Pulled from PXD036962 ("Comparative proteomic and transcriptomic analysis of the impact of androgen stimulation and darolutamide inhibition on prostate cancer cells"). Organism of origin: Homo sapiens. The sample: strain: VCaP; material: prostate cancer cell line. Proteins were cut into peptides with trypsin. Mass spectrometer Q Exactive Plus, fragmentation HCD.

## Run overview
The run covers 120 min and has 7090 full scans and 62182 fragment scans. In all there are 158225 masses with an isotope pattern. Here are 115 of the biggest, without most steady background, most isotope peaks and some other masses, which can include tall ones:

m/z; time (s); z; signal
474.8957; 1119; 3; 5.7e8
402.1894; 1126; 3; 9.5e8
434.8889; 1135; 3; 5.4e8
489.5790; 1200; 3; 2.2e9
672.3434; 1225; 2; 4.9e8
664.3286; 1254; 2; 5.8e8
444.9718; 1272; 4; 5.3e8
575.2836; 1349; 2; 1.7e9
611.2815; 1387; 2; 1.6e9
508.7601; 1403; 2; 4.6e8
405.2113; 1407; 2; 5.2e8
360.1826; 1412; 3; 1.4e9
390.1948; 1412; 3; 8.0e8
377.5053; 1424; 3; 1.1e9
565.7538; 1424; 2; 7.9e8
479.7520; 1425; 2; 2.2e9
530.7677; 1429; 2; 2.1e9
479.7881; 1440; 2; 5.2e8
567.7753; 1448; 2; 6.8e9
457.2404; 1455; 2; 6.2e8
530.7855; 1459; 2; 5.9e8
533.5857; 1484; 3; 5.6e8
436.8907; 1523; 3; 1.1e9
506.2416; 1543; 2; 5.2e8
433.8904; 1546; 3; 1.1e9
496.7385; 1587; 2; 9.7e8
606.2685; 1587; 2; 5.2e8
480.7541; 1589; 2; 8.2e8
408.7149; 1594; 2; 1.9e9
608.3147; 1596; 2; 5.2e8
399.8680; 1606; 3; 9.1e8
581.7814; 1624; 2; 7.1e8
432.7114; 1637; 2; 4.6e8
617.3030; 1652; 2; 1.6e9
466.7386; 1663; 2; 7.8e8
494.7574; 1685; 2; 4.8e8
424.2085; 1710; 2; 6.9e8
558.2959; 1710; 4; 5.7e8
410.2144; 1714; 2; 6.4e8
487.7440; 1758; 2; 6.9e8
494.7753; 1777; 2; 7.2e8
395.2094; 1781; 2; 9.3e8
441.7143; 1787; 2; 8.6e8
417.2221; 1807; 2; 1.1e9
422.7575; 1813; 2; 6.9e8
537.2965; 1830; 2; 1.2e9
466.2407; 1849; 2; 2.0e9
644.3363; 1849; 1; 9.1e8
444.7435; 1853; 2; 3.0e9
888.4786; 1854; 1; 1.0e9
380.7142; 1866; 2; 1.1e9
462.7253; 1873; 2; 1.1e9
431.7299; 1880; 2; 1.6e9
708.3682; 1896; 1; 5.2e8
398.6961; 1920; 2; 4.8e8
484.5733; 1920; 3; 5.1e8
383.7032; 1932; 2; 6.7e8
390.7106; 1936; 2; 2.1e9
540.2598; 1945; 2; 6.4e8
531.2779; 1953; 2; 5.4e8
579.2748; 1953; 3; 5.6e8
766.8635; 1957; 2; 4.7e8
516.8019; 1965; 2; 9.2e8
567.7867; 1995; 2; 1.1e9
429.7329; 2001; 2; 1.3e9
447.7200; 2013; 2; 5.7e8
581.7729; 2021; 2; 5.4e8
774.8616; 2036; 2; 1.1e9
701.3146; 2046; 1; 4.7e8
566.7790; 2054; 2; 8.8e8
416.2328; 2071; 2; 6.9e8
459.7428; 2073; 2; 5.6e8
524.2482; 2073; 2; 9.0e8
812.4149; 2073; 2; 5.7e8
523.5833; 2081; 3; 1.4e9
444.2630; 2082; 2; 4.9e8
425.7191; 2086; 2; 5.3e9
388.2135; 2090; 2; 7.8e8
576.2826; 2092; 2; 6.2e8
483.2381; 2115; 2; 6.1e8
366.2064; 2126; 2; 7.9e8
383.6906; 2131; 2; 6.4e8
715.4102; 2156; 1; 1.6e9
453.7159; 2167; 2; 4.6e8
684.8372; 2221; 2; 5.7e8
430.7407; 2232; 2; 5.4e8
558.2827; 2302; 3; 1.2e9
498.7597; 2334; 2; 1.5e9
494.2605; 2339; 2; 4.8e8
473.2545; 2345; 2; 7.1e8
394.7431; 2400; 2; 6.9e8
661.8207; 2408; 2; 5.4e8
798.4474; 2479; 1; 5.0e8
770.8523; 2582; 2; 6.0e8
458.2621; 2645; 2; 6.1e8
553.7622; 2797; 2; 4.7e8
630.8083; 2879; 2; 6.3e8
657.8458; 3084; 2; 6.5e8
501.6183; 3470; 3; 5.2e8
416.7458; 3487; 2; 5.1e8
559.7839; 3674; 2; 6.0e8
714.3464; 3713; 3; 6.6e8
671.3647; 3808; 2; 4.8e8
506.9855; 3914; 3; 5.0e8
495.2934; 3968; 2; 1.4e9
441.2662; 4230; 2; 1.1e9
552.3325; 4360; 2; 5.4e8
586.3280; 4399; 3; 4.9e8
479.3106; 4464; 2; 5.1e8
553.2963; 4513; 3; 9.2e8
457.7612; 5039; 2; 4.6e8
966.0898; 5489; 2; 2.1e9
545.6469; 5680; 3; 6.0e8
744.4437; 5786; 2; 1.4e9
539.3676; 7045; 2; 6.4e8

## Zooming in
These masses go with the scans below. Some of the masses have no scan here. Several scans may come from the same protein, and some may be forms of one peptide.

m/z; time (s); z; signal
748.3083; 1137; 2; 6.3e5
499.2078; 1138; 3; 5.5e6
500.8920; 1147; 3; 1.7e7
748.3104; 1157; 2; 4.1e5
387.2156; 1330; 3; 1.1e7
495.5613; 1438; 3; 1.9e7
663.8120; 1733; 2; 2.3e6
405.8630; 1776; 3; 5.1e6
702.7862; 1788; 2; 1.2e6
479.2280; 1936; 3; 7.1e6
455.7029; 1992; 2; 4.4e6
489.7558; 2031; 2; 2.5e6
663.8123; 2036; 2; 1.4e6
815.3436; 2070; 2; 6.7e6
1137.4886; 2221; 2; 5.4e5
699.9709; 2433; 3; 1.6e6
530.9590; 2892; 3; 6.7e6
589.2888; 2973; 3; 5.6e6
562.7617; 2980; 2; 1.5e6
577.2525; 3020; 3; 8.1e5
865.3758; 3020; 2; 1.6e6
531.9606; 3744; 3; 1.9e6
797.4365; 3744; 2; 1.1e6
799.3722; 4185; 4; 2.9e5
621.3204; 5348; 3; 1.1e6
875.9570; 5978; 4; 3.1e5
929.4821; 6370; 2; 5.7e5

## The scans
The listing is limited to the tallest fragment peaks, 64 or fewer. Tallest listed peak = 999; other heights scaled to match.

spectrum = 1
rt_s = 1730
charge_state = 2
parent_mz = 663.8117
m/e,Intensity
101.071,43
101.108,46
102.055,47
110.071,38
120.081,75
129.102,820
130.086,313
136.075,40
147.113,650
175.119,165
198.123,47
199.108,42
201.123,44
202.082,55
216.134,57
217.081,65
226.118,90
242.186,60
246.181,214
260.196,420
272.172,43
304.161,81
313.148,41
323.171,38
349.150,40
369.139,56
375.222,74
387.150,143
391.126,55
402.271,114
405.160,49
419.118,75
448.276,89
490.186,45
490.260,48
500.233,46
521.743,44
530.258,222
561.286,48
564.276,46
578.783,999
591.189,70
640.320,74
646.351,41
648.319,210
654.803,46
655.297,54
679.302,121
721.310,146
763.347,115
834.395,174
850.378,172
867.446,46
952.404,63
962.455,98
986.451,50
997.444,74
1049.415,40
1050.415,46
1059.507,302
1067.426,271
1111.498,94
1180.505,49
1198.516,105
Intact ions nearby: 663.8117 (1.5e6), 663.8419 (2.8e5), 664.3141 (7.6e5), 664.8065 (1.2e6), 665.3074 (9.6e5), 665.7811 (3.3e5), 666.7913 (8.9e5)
Interpreted peaks:
147.113: y1
260.196: y2
375.222: y3
561.286: y5
648.319: y6
763.347: y7
850.378: y8
997.444: y9
1111.498: y10
1198.516: y11
216.134: b2
564.276: b5
679.302: b6
952.404: b9
1067.426: b10
1180.505: b11
129.102: y1-18
130.086: y1-17
242.186: y2-18
198.123: b2-18
199.108: b2-17
313.148: b3-17
1049.415: b10-18
101.108: a1
654.803: precursor-18^2
655.297: precursor-17^2
202.082: int(SN)
349.150: int(SNF)
120.081: F immonium
1050.415: b10-18 13C
Possible identities:
1. KSNFSN[Deamidated]SADDIK	high

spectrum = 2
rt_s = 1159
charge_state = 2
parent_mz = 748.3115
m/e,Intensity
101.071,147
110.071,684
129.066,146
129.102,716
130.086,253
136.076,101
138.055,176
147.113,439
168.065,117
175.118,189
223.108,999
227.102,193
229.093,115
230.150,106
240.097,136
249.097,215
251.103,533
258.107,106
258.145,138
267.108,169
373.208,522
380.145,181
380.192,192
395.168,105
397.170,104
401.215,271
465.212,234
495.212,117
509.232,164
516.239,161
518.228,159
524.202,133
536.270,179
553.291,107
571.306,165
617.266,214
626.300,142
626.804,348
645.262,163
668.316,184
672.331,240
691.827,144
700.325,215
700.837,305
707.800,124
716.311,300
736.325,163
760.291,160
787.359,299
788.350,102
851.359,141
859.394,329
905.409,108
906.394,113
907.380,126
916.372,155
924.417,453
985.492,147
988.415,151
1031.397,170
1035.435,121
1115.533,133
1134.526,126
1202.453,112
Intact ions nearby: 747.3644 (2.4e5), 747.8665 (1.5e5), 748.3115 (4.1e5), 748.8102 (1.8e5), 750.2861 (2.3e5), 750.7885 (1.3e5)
Interpreted peaks:
147.113: y1
465.212: y4
736.325: y7
851.359: y8
988.415: y9
251.103: b2
380.145: b3
645.262: b5
760.291: b6
916.372: b8
1031.397: b9
129.102: y1-18
130.086: y1-17
230.150: y2-64
401.215: y4-64
516.239: y5-64
672.331: y7-64
787.359: y8-64
924.417: y9-64
223.108: a2
617.266: a5
716.311: precursor-64^2
395.168: int(EQH)
101.071: Q immonium
110.071: H immonium
136.076: Y immonium
Possible identities:
1. SYEQHN[Deamidated]GVDGNM[Oxidation]K	high

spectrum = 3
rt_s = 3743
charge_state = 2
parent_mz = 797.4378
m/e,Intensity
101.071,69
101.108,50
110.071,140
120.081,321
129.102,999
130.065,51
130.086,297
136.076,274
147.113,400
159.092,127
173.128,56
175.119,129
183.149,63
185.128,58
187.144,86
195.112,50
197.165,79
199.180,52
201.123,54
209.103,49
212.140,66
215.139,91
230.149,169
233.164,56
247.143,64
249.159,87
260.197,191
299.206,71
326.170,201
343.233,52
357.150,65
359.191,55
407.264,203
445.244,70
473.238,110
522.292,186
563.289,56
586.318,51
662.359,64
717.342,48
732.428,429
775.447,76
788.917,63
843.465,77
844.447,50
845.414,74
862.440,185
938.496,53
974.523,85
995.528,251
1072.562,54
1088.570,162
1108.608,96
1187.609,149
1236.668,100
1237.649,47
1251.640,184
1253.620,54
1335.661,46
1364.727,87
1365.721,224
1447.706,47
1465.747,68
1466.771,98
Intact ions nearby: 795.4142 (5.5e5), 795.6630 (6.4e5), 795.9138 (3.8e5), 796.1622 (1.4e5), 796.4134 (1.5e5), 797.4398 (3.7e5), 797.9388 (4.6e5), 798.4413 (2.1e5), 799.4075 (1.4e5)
Interpreted peaks:
147.113: y1
260.197: y2
407.264: y3
522.292: y4
732.428: y6
974.523: y8
1088.570: y9
1251.640: y10
1364.727: y11
230.149: b2
343.233: b3
862.440: b7
1187.609: b10
129.102: y1-18
130.086: y1-17
843.465: y7-17
212.140: b2-18
845.414: b7-17
101.108: a1
788.917: precursor-17^2
187.144: int(TL-28)
215.139: int(TL)
326.170: int(PID)
357.150: int(NNQ)
473.238: int(PIDF)
586.318: int(PIDFL)
101.071: Q immonium
120.081: F immonium
136.076: Y immonium
Possible identities:
1. KTLYNNQPIDFLK	high

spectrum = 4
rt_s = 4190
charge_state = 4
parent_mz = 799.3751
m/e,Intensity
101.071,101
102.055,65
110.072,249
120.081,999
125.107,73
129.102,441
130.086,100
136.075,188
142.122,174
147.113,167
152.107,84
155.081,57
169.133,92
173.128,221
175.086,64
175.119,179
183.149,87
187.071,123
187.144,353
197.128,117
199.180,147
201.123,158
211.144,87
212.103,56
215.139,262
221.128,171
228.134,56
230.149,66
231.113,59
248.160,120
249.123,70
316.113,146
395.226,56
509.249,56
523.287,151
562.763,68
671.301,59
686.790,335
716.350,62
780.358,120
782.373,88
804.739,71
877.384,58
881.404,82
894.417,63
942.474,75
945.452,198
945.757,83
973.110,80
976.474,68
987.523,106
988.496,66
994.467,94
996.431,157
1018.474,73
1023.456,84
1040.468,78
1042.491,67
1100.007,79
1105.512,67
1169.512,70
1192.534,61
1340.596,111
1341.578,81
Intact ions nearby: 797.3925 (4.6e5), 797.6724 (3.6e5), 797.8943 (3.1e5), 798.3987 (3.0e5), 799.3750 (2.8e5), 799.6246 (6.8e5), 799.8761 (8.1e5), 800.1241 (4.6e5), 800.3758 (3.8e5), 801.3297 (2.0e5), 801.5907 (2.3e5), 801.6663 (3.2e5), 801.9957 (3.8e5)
Interpreted peaks:
147.113: y1
248.160: y2
395.226: y3
523.287: y5
881.404: y8
996.431: y9
562.763: y10^2
1340.596: y12
215.139: b2
129.102: y1-18
130.086: y1-17
230.149: y2-18
197.128: b2-18
187.144: a2
101.071: Q immonium
102.055: E immonium
110.072: H immonium
120.081: F immonium
Possible identities:
1. LTFGESLM[Oxidation]THAMTFTAVSEKDDQDGAFTK	medium
2. LTFGESLMTHAM[Oxidation]TFTAVSEKDDQDGAFTK	very low

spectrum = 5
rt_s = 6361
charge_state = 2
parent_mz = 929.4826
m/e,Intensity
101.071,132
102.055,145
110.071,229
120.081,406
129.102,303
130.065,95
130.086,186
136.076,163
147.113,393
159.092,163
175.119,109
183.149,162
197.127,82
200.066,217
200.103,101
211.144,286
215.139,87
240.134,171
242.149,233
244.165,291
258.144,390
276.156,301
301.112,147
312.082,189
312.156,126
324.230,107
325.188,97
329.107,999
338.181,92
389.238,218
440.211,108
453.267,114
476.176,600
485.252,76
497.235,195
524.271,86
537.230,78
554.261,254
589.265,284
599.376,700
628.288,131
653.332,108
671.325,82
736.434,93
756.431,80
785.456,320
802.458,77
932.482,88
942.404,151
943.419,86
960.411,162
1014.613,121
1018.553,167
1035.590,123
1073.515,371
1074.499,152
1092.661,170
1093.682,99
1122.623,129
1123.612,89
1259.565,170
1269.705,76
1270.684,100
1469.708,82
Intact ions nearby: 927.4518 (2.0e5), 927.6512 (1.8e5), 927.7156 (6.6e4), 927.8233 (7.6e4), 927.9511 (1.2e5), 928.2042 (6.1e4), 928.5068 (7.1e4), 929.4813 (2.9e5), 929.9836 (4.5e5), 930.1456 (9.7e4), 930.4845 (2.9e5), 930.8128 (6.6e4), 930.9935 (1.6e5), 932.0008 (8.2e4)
Interpreted peaks:
147.113: y1
276.156: y2
389.238: y3
599.376: y5
785.456: y6
1035.590: y8
1122.623: y9
1269.705: y10
200.066: b2
329.107: b3
476.176: b4
589.265: b5
960.411: b8
1073.515: b9
1259.565: b10
1469.708: b12
129.102: y1-18
130.086: y1-17
258.144: y2-18
1018.553: y8-17
756.431: y12-18^2
312.082: b3-17
942.404: b8-18
301.112: a3
183.149: int(PL-28)
211.144: int(PL)
324.230: int(PLI)
338.181: int(SHL)
453.267: int(PLIE)
485.252: int(LFSH)
102.055: E immonium
110.071: H immonium
120.081: F immonium
159.092: W immonium
Possible identities:
1. [Formyl]-GNEFLFSHLWPLIEK	fairly high

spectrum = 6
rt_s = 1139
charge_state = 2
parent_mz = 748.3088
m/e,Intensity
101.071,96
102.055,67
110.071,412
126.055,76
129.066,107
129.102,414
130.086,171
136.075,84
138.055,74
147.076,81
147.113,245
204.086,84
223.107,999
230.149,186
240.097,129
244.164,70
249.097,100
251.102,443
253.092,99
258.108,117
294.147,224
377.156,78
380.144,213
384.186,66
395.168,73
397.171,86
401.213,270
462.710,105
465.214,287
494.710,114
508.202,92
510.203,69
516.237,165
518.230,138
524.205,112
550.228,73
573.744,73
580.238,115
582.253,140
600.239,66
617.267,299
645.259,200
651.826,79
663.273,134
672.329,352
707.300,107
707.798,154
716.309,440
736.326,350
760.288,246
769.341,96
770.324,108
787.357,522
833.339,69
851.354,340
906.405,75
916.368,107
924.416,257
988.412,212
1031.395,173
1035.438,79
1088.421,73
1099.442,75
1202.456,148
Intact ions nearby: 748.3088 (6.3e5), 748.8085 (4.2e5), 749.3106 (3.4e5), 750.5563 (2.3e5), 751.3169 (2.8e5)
Same precursor as scan 2 and at about the same time. Recurring here: scan 2's b6, b8, b9, y1, y4, y7, y8 and y9.
Interpreted peaks:
147.113: y1
294.147: y2
465.214: y4
580.238: y5
736.326: y7
851.354: y8
988.412: y9
494.710: y9^2
251.102: b2
380.144: b3
508.202: b4
645.259: b5
760.288: b6
916.368: b8
1031.395: b9
1088.421: b10
1202.456: b11
129.102: y1-18
130.086: y1-17
230.149: y2-64
401.213: y4-64
516.237: y5-64
672.329: y7-64
787.357: y8-64
833.339: y8-18
924.416: y9-64
462.710: y9-64^2
1099.442: y10-17
550.228: y10-17^2
223.107: a2
617.267: a5
716.309: precursor-64^2
240.097: int(EQ-18)
253.092: int(HN[Deamidated])
258.108: int(EQ)
377.156: int(EQH-18)
395.168: int(EQH)
101.071: Q immonium
102.055: E immonium
110.071: H immonium
136.075: Y immonium
Possible identities:
1. SYEQHN[Deamidated]GVDGNM[Oxidation]K	high

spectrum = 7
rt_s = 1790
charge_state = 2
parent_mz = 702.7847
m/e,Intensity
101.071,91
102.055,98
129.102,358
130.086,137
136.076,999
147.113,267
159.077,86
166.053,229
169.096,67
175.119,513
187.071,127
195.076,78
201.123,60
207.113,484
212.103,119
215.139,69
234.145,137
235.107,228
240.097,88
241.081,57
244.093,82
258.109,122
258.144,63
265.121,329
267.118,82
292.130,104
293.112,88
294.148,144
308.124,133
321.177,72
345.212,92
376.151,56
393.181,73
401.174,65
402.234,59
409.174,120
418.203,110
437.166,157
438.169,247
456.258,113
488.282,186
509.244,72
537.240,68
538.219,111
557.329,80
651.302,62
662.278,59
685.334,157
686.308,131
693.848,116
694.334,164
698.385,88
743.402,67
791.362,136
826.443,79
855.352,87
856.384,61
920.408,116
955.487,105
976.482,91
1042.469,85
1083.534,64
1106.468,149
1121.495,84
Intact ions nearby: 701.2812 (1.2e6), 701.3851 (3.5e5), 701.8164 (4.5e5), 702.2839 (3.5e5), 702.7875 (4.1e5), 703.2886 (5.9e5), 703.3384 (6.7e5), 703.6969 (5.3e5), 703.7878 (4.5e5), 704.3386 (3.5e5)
Interpreted peaks:
147.113: y1
294.148: y2
409.174: y3
538.219: y4
651.302: y5
855.352: y7
235.107: b2
292.130: b3
129.102: y1-18
130.086: y1-17
791.362: y7-64
920.408: y8-64
1106.468: y10-64
207.113: a2
240.097: int(AGE-18)
258.109: int(AGE)
102.055: E immonium
136.076: Y immonium
Possible identities:
1. YAGEEGM[Oxidation]IEDM[Oxidation]K	high

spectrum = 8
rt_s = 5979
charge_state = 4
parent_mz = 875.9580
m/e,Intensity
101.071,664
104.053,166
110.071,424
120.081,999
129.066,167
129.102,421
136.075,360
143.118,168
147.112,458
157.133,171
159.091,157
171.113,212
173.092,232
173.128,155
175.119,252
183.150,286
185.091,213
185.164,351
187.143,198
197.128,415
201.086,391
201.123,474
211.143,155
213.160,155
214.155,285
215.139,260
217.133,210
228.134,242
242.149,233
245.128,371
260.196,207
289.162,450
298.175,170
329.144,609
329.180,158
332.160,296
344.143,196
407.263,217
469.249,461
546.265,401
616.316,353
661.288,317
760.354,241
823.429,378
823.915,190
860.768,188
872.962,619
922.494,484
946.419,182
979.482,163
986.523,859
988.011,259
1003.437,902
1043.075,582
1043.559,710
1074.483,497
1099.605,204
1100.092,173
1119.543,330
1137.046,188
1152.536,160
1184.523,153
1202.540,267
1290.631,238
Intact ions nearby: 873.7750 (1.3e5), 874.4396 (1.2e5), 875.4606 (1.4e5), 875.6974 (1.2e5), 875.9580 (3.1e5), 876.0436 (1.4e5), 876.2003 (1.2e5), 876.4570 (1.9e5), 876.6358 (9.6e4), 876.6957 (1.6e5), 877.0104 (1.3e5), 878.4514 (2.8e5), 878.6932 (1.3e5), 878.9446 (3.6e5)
Interpreted peaks:
175.119: y1
289.162: y2
546.265: y5
661.288: y6
760.354: y7
946.419: y9
1003.437: y10
1074.483: y11
1202.540: y12
823.429: b16^2
872.962: b17^2
922.494: b18^2
986.523: b19^2
1043.075: b20^2
1099.605: b21^2
1184.523: y12-18
101.071: Q immonium
110.071: H immonium
159.091: W immonium
Possible identities:
1. KGNTPLWLAANGGHLDVVQLLVQAGADVDAADNR isolated at M+2	fairly high

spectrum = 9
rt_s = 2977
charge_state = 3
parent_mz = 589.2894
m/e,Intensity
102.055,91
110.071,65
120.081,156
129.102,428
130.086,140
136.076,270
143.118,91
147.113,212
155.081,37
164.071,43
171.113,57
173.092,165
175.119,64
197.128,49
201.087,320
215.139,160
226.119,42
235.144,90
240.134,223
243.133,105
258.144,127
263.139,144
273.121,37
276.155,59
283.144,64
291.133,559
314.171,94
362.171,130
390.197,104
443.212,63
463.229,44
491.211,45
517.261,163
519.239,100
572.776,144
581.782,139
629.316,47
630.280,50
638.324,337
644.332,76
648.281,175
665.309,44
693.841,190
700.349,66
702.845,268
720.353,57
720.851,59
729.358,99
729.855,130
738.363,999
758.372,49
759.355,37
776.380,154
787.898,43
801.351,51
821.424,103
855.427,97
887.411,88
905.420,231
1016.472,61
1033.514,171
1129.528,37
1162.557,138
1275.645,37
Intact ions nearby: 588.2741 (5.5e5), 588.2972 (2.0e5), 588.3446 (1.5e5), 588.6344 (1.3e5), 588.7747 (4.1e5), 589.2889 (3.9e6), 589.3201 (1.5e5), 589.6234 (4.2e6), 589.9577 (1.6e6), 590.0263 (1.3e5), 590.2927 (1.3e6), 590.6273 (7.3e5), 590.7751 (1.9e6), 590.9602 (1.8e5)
Interpreted peaks:
147.113: y1
276.155: y2
390.197: y3
519.239: y4
648.281: y5
776.380: y6
905.420: y7
1033.514: y8
517.261: y8^2
1162.557: y9
581.782: y9^2
1275.645: y10
638.324: y10^2
702.845: y11^2
738.363: y12^2
787.898: y13^2
291.133: b2
362.171: b3
491.211: b4
129.102: y1-18
130.086: y1-17
258.144: y2-18
758.372: y6-18
759.355: y6-17
887.411: y7-18
572.776: y9-18^2
629.316: y10-18^2
693.841: y11-18^2
729.358: y12-18^2
729.855: y12-17^2
273.121: b2-18
164.071: a1
263.139: a2
143.118: int(VA-28)
171.113: int(VA)
173.092: int(AE-28)
201.087: int(AE)
215.139: int(EI-28)
243.133: int(EI)
314.171: int(AEI)
443.212: int(AEIE)
102.055: E immonium
136.076: Y immonium
Possible identities:
1. [Formyl]-YVAEIEKEKEENEK	fairly high

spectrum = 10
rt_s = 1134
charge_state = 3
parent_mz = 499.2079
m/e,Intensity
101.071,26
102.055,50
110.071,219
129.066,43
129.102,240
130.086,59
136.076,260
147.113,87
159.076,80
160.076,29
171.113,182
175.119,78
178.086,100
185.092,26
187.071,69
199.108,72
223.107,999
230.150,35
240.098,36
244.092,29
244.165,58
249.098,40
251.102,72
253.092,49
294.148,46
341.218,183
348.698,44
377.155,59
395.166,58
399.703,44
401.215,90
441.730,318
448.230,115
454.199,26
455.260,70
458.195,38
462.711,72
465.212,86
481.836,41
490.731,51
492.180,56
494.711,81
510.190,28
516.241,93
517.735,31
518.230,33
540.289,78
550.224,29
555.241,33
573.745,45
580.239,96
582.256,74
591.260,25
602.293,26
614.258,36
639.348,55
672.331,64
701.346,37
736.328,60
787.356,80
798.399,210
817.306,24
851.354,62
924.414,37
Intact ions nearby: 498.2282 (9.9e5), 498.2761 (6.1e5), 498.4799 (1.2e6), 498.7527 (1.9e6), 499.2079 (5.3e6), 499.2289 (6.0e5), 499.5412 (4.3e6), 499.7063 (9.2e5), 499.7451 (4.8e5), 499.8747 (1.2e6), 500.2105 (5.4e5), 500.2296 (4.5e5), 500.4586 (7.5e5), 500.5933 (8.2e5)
The same neutral mass as scan 6, at another charge and at about the same time. Shared peaks include that scan's b2, y1, y2, y4, y5, y7, y8 and y9^2.
Interpreted peaks:
147.113: y1
294.148: y2
465.212: y4
580.239: y5
736.328: y7
851.354: y8
494.711: y9^2
251.102: b2
817.306: b7
129.102: y1-18
130.086: y1-17
230.150: y2-64
401.215: y4-64
516.241: y5-64
672.331: y7-64
787.356: y8-64
924.414: y9-64
462.711: y9-64^2
550.224: y10-17^2
614.258: y11-18^2
223.107: a2
377.155: int(EQH-18)
395.166: int(EQH)
510.190: int(EQHN[Deamidated])
101.071: Q immonium
102.055: E immonium
110.071: H immonium
136.076: Y immonium
Possible identities:
1. SYEQHN[Deamidated]GVDGNM[Oxidation]K	high

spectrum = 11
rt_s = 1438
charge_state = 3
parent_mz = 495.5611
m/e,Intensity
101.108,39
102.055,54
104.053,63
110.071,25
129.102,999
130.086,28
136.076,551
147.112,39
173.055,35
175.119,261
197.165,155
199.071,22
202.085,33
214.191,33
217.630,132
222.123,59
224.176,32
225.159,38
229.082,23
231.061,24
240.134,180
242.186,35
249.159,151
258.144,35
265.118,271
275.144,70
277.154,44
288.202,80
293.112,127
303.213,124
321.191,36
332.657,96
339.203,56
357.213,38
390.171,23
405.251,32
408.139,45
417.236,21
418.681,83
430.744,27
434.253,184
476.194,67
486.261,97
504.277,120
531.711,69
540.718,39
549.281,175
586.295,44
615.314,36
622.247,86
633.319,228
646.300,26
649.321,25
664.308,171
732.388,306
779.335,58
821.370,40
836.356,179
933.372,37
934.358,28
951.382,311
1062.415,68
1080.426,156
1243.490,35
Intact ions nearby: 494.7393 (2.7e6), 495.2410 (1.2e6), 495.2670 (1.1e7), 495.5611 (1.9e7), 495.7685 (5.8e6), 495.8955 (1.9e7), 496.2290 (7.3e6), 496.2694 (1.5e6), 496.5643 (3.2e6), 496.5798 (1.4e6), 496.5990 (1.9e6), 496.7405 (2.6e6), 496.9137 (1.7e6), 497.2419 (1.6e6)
Interpreted peaks:
175.119: y1
303.213: y2
434.253: y3
217.630: y3^2
549.281: y4
275.144: y4^2
664.308: y5
332.657: y5^2
779.335: y6
390.171: y6^2
836.356: y7
418.681: y7^2
951.382: y8
476.194: y8^2
1080.426: y9
540.718: y9^2
1243.490: y10
622.247: y10^2
242.186: b2
405.251: b3
649.321: b5
821.370: b7
646.300: y5-18
933.372: y8-18
934.358: y8-17
1062.415: y9-18
531.711: y9-18^2
224.176: b2-18
225.159: b2-17
101.108: a1
214.191: a2
173.055: int(DG)
231.061: int(DD)
249.159: int(IY-28)
265.118: int(YE-28)
277.154: int(IY)
293.112: int(YE)
408.139: int(YED)
102.055: E immonium
104.053: M immonium
136.076: Y immonium
Possible identities:
1. KIYEDGDDDMKR	high
Likely interfering peptide: EKVESELR [z=2] - b2 258.144, y2 288.202, b3 357.213, y4 504.277, y5 633.319, y6 732.388

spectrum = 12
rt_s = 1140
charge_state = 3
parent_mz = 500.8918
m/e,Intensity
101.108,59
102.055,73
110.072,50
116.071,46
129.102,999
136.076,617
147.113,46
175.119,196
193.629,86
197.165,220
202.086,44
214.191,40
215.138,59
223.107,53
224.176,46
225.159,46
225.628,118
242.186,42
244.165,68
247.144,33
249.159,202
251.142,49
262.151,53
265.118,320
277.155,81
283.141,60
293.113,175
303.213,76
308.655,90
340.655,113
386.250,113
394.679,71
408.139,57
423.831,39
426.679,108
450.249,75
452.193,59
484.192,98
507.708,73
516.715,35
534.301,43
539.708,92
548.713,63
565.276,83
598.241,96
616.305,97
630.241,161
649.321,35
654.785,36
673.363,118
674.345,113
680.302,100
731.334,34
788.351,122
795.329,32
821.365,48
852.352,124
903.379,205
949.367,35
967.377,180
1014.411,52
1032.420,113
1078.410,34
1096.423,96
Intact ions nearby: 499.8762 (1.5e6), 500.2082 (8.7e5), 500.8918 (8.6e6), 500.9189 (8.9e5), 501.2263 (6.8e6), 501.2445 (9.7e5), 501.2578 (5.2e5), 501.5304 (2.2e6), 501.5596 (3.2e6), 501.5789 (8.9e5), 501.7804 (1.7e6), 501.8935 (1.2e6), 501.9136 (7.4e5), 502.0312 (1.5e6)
Compared with scan 11, the neutral mass is about 15.99 Da heavier. Shared peaks include that scan's b2, b5, b7, y1 and y2. Moved by the same mass, divided by the ion's charge: that scan's y3 to 450.249, y3^2 to 225.628, y4 to 565.276, y4^2 to 283.141, y5 to 680.302.
Interpreted peaks:
175.119: y1
303.213: y2
450.249: y3
225.628: y3^2
565.276: y4
283.141: y4^2
680.302: y5
340.655: y5^2
795.329: y6
852.352: y7
426.679: y7^2
967.377: y8
484.192: y8^2
1096.423: y9
548.713: y9^2
630.241: y10^2
242.186: b2
649.321: b5
821.365: b7
386.250: y3-64
193.629: y3-64^2
251.142: y4-64^2
616.305: y5-64
308.655: y5-64^2
731.334: y6-64
788.351: y7-64
394.679: y7-64^2
903.379: y8-64
949.367: y8-18
452.193: y8-64^2
1032.420: y9-64
1078.410: y9-18
516.715: y9-64^2
539.708: y9-18^2
224.176: b2-18
225.159: b2-17
101.108: a1
214.191: a2
249.159: int(IY-28)
265.118: int(YE-28)
277.155: int(IY)
293.113: int(YE)
408.139: int(YED)
102.055: E immonium
136.076: Y immonium
Possible identities:
1. KIYEDGDDDM[Oxidation]KR	high

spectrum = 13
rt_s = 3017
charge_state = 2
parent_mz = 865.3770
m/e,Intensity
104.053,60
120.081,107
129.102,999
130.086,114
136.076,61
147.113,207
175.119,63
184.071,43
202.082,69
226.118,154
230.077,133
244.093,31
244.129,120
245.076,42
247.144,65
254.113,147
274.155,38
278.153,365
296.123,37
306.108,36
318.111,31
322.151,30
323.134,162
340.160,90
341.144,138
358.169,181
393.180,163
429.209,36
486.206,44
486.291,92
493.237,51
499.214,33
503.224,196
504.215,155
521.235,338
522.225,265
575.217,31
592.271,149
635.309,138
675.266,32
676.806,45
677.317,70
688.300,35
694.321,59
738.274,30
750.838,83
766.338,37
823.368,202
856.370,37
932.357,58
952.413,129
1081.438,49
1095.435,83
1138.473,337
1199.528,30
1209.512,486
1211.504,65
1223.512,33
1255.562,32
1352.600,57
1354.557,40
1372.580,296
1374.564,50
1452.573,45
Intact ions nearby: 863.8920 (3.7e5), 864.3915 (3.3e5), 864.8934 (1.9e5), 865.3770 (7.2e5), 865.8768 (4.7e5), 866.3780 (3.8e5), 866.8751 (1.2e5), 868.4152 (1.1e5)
Interpreted peaks:
147.113: y1
278.153: y2
393.180: y3
522.225: y4
635.309: y5
766.338: y6
823.368: y7
952.413: y8
1138.473: y10
1209.512: y11
1372.580: y12
750.838: y13^2
230.077: b2
358.169: b3
521.235: b4
592.271: b5
1095.435: b10
129.102: y1-18
130.086: y1-17
504.215: y4-18
1354.557: y12-18
340.160: b3-18
341.144: b3-17
503.224: b4-18
202.082: a2
493.237: a4
856.370: precursor-18^2
244.129: int(DK)
245.076: int(ED)
318.111: int(EGM)
104.053: M immonium
136.076: Y immonium
Possible identities:
1. NDKYAGEEGMIEDMK	high

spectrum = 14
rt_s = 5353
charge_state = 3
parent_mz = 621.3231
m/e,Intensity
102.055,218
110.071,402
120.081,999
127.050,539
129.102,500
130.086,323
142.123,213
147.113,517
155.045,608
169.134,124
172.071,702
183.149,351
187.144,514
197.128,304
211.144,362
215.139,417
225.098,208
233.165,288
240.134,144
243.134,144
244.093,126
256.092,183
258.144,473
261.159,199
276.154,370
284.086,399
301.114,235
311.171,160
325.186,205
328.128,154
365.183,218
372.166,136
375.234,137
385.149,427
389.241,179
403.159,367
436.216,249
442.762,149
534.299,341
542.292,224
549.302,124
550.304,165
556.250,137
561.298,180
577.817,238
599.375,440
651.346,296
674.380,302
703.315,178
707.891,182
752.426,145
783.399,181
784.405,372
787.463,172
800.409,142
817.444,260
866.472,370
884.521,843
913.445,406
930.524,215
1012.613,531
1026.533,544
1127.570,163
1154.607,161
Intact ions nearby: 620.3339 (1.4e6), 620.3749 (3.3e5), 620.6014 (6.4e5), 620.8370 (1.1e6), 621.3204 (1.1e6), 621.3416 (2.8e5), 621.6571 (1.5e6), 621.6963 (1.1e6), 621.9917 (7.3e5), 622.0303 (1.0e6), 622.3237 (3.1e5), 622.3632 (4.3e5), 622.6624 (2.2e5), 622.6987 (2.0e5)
Compared with scan 5, the neutral mass is about 4.00 Da heavier. The peaks in common include scan 5's y1, y2, y3 and y5.
Interpreted peaks:
147.113: y1
276.154: y2
389.241: y3
599.375: y5
817.444: y6
930.524: y7
534.299: y8^2
1154.607: y9
577.817: y9^2
651.346: y10^2
707.891: y11^2
172.071: b2
301.114: b3
129.102: y1-18
130.086: y1-17
258.144: y2-18
800.409: y6-17
155.045: b2-17
284.086: b3-17
372.166: int(FSH)
542.292: int(LW[Dioxidation]PL)
556.250: int(SHLW[Dioxidation])
102.055: E immonium
110.071: H immonium
120.081: F immonium
Possible identities:
1. GNEFLFSHLW[Dioxidation]PLIEK	fairly high

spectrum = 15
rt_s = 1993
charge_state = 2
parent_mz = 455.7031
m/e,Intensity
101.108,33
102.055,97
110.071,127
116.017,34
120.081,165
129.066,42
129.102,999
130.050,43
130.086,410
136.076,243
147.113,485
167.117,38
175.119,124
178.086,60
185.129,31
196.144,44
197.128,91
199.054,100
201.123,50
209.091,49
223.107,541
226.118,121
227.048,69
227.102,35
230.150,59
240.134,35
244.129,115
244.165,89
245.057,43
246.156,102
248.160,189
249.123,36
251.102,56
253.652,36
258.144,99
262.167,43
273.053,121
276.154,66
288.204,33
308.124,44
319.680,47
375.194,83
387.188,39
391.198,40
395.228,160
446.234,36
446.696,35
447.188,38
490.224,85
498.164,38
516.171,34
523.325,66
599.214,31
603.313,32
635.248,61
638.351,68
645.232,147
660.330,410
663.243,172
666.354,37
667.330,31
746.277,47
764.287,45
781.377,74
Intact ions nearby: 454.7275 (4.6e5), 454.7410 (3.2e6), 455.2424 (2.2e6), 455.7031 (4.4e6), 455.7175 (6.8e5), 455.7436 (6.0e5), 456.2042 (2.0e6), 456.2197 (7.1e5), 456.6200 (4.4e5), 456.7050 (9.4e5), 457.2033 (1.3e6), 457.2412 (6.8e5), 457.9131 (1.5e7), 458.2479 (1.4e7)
Interpreted peaks:
147.113: y1
276.154: y2
635.248: b5
764.287: b6
129.102: y1-18
130.086: y1-17
258.144: y2-18
746.277: b6-18
446.696: precursor-18^2
447.188: precursor-17^2
101.108: K immonium
102.055: E immonium
Possible identities:
1. DSREM[Oxidation]EK	low

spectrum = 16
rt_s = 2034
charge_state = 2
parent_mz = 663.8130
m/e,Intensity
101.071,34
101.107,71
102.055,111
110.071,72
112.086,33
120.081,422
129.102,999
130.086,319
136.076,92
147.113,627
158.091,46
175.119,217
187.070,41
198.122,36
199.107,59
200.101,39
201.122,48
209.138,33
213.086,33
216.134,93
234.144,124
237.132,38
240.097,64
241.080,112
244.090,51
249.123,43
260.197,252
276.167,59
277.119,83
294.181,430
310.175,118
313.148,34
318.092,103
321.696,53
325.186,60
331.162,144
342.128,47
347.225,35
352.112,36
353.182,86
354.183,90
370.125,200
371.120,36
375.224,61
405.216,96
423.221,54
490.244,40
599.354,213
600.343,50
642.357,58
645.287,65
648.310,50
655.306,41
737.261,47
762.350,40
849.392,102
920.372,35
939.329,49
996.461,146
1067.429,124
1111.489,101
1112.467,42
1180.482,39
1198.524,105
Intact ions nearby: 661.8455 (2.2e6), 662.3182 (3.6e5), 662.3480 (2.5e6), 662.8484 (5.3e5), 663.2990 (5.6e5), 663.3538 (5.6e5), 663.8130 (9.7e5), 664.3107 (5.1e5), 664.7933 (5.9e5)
Same precursor as scan 1, but 5 min later. A modification may sit on another residue here, which would move the fragments between the two sites. Recurring here: scan 1's b2, b10, y1, y2, y3, y6, y10 and y11.
Interpreted peaks:
147.113: y1
260.197: y2
375.224: y3
490.244: y4
648.310: y6
762.350: y7
849.392: y8
996.461: y9
1111.489: y10
1198.524: y11
216.134: b2
331.162: b3
1067.429: b10
129.102: y1-18
130.086: y1-17
198.122: b2-18
199.107: b2-17
313.148: b3-18
101.107: a1
655.306: precursor-17^2
120.081: F immonium
Possible identities:
1. KSN[Deamidated]FSNSADDIK	high

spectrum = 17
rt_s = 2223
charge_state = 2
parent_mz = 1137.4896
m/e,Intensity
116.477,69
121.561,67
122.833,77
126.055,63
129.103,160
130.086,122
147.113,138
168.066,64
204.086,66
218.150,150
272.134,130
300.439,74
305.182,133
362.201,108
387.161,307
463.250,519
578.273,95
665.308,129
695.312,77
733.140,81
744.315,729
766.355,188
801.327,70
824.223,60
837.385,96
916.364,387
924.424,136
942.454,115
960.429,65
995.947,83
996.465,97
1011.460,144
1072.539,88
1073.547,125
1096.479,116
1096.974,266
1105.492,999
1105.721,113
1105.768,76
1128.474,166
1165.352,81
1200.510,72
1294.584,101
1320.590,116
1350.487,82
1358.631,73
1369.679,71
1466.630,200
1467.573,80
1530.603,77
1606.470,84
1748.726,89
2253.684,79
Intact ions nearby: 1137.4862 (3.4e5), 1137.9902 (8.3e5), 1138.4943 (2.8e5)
Interpreted peaks:
147.113: y1
218.150: y2
305.182: y3
362.201: y4
463.250: y5
578.273: y6
665.308: y7
766.355: y8
837.385: y9
924.424: y10
1011.460: y11
272.134: b2
387.161: b3
744.315: b6
801.327: b7
916.364: b8
129.103: y1-18
130.086: y1-17
1105.492: precursor-64^2
1128.474: precursor-18^2
Possible identities:
1. RDDIEDGDSM[Oxidation]ISSATSDTGSAK	high

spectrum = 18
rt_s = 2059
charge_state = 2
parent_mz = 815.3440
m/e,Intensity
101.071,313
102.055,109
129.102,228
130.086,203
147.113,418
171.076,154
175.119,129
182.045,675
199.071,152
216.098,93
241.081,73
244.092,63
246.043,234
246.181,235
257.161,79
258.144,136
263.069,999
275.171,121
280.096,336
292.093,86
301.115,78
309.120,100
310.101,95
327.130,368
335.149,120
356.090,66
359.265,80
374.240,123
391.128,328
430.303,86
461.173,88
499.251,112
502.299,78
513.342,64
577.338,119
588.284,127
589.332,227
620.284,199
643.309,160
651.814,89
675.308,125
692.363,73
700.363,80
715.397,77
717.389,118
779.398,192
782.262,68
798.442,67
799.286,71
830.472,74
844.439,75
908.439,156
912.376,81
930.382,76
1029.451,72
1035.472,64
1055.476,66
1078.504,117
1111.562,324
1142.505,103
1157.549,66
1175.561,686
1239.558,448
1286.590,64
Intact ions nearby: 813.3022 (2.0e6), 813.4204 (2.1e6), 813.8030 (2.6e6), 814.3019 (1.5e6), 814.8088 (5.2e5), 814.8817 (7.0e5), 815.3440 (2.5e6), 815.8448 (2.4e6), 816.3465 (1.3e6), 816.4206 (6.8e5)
Interpreted peaks:
147.113: y1
246.181: y2
359.265: y3
430.303: y4
1055.476: y9
1142.505: y10
1239.558: y11
620.284: y11^2
263.069: b2
391.128: b3
129.102: y1-18
130.086: y1-17
675.308: y12-18^2
199.071: b2-64
327.130: b3-64
101.071: Q immonium
102.055: E immonium
Possible identities:
1. DM[Oxidation]QPSM[Dioxidation]ESDMALVK	low
2. DM[Oxidation]QPSMESDM[Dioxidation]ALVK	very low

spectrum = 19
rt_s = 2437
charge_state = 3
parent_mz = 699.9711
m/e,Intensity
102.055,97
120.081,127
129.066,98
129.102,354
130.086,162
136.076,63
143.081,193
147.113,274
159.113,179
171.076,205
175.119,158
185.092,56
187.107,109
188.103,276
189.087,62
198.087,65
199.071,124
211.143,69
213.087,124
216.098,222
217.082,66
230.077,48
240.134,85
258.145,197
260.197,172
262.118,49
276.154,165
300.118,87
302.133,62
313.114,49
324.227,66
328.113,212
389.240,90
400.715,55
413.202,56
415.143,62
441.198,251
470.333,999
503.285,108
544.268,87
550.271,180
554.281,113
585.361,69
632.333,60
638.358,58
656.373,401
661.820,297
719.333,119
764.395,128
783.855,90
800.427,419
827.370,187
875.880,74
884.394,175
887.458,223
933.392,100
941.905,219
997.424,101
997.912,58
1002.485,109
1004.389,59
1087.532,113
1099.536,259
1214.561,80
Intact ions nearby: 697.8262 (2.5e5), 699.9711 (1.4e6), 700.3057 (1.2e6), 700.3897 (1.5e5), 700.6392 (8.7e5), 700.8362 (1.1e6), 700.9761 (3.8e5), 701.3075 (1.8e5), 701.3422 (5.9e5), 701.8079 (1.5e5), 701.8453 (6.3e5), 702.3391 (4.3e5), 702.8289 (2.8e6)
Interpreted peaks:
147.113: y1
276.154: y2
389.240: y3
503.285: y4
764.395: y6
661.820: y11^2
719.333: y12^2
783.855: y13^2
827.370: y14^2
884.394: y15^2
941.905: y16^2
216.098: b2
129.102: y1-18
130.086: y1-17
258.145: y2-18
875.880: y15-17^2
933.392: y16-17^2
198.087: b2-18
199.071: b2-17
313.114: b3-18
188.103: a2
102.055: E immonium
120.081: F immonium
Possible identities:
1. NTDNSEDSRAEDNFNLEK	high

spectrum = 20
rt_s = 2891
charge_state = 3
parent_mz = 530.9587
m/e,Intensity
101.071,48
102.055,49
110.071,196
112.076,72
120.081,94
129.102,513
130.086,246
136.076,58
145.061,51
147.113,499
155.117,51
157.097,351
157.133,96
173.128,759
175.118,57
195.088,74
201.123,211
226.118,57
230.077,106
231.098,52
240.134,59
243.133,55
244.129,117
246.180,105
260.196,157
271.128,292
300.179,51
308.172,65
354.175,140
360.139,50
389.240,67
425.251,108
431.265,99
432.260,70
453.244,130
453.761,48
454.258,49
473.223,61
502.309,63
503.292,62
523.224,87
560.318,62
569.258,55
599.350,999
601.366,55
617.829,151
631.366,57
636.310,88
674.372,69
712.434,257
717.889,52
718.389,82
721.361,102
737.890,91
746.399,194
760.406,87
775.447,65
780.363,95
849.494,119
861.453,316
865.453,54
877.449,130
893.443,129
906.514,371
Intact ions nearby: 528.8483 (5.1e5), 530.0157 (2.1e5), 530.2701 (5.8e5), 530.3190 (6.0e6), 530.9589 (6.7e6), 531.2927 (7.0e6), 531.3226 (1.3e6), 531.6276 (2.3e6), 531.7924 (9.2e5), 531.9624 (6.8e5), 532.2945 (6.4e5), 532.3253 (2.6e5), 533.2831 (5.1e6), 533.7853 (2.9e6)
Interpreted peaks:
147.113: y1
246.180: y2
431.265: y5
599.350: y7
300.179: y7^2
712.434: y8
849.494: y9
425.251: y9^2
906.514: y10
453.761: y10^2
503.292: y11^2
560.318: y12^2
617.829: y13^2
674.372: y14^2
717.889: y15^2
746.399: y16^2
157.097: b2
244.129: b3
130.086: y1-17
737.890: y16-17^2
226.118: b3-18
569.258: b6-17
129.102: a2
145.061: int(GS)
173.128: int(SL-28)
195.088: int(GH)
201.123: int(SL)
230.077: int(DN)
308.172: int(GHL)
354.175: int(PAGGA)
453.244: int(PAGGAV)
110.071: H immonium
718.389: y15^2 13C
Possible identities:
1. VGSLDNVGHLPAGGAVK	high

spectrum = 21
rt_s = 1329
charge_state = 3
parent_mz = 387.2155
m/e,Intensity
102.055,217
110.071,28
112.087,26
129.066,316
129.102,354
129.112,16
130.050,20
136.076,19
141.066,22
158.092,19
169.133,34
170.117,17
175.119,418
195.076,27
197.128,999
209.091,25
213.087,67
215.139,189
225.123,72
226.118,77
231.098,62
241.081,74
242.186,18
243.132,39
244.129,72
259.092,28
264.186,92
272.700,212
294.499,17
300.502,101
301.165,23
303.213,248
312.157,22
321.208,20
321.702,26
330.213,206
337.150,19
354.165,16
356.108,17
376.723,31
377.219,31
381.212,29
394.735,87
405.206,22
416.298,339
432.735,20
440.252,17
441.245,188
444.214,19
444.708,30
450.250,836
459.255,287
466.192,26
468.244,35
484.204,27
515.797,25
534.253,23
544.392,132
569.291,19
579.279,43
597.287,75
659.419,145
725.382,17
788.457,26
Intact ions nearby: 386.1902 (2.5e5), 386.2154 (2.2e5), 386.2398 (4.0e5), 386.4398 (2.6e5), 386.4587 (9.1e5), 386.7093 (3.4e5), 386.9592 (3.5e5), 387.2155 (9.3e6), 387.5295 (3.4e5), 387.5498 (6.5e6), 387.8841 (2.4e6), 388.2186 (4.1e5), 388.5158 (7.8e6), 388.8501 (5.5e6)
Interpreted peaks:
175.119: y1
303.213: y2
416.298: y3
544.392: y4
272.700: y4^2
659.419: y5
330.213: y5^2
788.457: y6
394.735: y6^2
459.255: y7^2
515.797: y8^2
243.132: b2
158.092: y1-17
264.186: y4-17^2
321.208: y5-18^2
321.702: y5-17^2
450.250: y7-18^2
225.123: b2-18
354.165: b3-18
102.055: a1
215.139: a2
381.212: precursor-18^3
231.098: int(EE-28)
241.081: int(EE-18)
242.186: int(KL)
244.129: int(DK)
259.092: int(EE)
112.087: R-17 immonium
129.112: R immonium
Possible identities:
1. EIEEDKLKR	high

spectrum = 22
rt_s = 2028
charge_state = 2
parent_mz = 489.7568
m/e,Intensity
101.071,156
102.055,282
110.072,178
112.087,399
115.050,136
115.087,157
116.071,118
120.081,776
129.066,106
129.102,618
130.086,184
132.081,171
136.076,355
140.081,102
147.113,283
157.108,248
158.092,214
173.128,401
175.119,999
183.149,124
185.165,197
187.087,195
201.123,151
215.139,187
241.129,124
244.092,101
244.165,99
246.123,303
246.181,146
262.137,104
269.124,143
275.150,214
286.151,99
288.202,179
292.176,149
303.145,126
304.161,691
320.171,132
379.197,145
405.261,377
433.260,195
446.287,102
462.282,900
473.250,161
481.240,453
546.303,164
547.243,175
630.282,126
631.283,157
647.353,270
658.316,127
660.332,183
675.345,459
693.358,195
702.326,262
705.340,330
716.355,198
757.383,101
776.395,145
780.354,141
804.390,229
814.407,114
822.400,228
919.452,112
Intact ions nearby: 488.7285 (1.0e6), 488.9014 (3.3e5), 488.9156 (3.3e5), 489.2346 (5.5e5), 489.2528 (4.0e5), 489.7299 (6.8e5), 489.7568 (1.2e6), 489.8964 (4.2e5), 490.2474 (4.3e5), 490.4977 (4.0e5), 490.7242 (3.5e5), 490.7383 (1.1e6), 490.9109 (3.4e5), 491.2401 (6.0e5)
Interpreted peaks:
175.119: y1
304.161: y2
693.358: y5
822.400: y6
286.151: b2
546.303: b4
675.345: b5
804.390: b6
157.108: y1-18
158.092: y1-17
269.124: b2-17
658.316: b5-17
647.353: a5
776.395: a6
481.240: precursor-17^2
102.055: E immonium
112.087: R-17 immonium
120.081: F immonium
Possible identities:
1. RELFEER	high

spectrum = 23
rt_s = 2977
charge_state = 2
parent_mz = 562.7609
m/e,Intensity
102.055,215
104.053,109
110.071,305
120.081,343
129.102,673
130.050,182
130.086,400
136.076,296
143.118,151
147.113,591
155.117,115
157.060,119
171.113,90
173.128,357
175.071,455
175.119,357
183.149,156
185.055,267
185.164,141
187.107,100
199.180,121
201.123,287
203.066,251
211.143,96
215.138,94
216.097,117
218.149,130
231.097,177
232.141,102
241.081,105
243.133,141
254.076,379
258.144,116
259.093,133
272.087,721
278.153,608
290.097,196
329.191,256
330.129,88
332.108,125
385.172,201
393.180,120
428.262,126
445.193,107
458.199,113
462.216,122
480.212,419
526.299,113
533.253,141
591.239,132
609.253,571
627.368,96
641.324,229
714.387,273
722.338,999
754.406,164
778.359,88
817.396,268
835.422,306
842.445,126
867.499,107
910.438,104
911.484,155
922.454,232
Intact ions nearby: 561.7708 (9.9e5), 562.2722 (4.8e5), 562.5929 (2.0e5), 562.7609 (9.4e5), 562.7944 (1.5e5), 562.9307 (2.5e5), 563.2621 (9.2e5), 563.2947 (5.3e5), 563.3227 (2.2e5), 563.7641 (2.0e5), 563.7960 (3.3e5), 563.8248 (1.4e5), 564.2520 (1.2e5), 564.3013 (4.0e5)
Interpreted peaks:
147.113: y1
278.153: y2
393.180: y3
480.212: y4
609.253: y5
722.338: y6
835.422: y7
922.454: y8
203.066: b2
290.097: b3
129.102: y1-18
130.086: y1-17
591.239: y5-18
185.055: b2-18
272.087: b3-18
385.172: b4-18
175.071: a2
173.128: int(SL-28)
201.123: int(SL)
215.138: int(LE-28)
243.133: int(LE)
332.108: int(ESD)
445.193: int(LESD)
102.055: E immonium
104.053: M immonium
Possible identities:
1. DSSLLESDMK	high

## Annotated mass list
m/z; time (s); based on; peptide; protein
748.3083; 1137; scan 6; SYEQHN[Deamidated]GVDGNM[Oxidation]K; MTA1
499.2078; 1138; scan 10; SYEQHN[Deamidated]GVDGNM[Oxidation]K; MTA1
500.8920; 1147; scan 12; KIYEDGDDDM[Oxidation]KR; CACYBP
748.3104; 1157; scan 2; SYEQHN[Deamidated]GVDGNM[Oxidation]K; MTA1
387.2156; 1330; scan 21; EIEEDKLKR; PBRM1
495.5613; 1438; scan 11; KIYEDGDDDMKR; CACYBP
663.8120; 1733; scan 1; KSNFSN[Deamidated]SADDIK; CBX5
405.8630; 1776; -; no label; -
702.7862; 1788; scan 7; YAGEEGM[Oxidation]IEDM[Oxidation]K; PBRM1
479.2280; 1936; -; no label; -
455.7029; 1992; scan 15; DSREM[Oxidation]EK (uncertain); -
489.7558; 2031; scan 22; RELFEER; PNN
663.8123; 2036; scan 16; KSN[Deamidated]FSNSADDIK; CBX5
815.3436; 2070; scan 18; DM[Oxidation]QPSM[Dioxidation]ESDMALVK (site uncertain); MAP4
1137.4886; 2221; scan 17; RDDIEDGDSM[Oxidation]ISSATSDTGSAK; PBRM1
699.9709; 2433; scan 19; NTDNSEDSRAEDNFNLEK; PBRM1
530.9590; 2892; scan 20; VGSLDNVGHLPAGGAVK; MAP4
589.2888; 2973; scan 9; [Formyl]-YVAEIEKEKEENEK; PSMA7
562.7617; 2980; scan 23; DSSLLESDMK; NVL
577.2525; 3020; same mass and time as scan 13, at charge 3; NDKYAGEEGMIEDMK; PBRM1
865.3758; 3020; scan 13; NDKYAGEEGMIEDMK; PBRM1
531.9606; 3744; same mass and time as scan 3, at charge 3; KTLYNNQPIDFLK; BLMH
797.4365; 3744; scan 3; KTLYNNQPIDFLK; BLMH
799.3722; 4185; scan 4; LTFGESLM[Oxidation]THAMTFTAVSEKDDQDGAFTK (site uncertain); BLMH
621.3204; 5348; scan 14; GNEFLFSHLW[Dioxidation]PLIEK; IAH1
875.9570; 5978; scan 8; KGNTPLWLAANGGHLDVVQLLVQAGADVDAADNR isolated at M+2; ANKRD17
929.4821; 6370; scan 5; [Formyl]-GNEFLFSHLWPLIEK; IAH1

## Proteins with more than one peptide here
- Scans 3 and 4: 2 peptides of Bleomycin hydrolase (BLMH, Q13867). These scans cover residues 297-309 and 363-391 of its 455 residues.
- Scans 7, 13, 17, 19 and 21: 5 peptides of Protein polybromo-1 (PBRM1, Q86U86). These scans cover residues 490-511, 577-591, 913-921 and 1112-1129 of its 1689 residues.
- Scans 18 and 20: 2 peptides of Microtubule-associated protein 4 (MAP4, P27816). These scans cover residues 291-304 and 1071-1087 of its 1152 residues.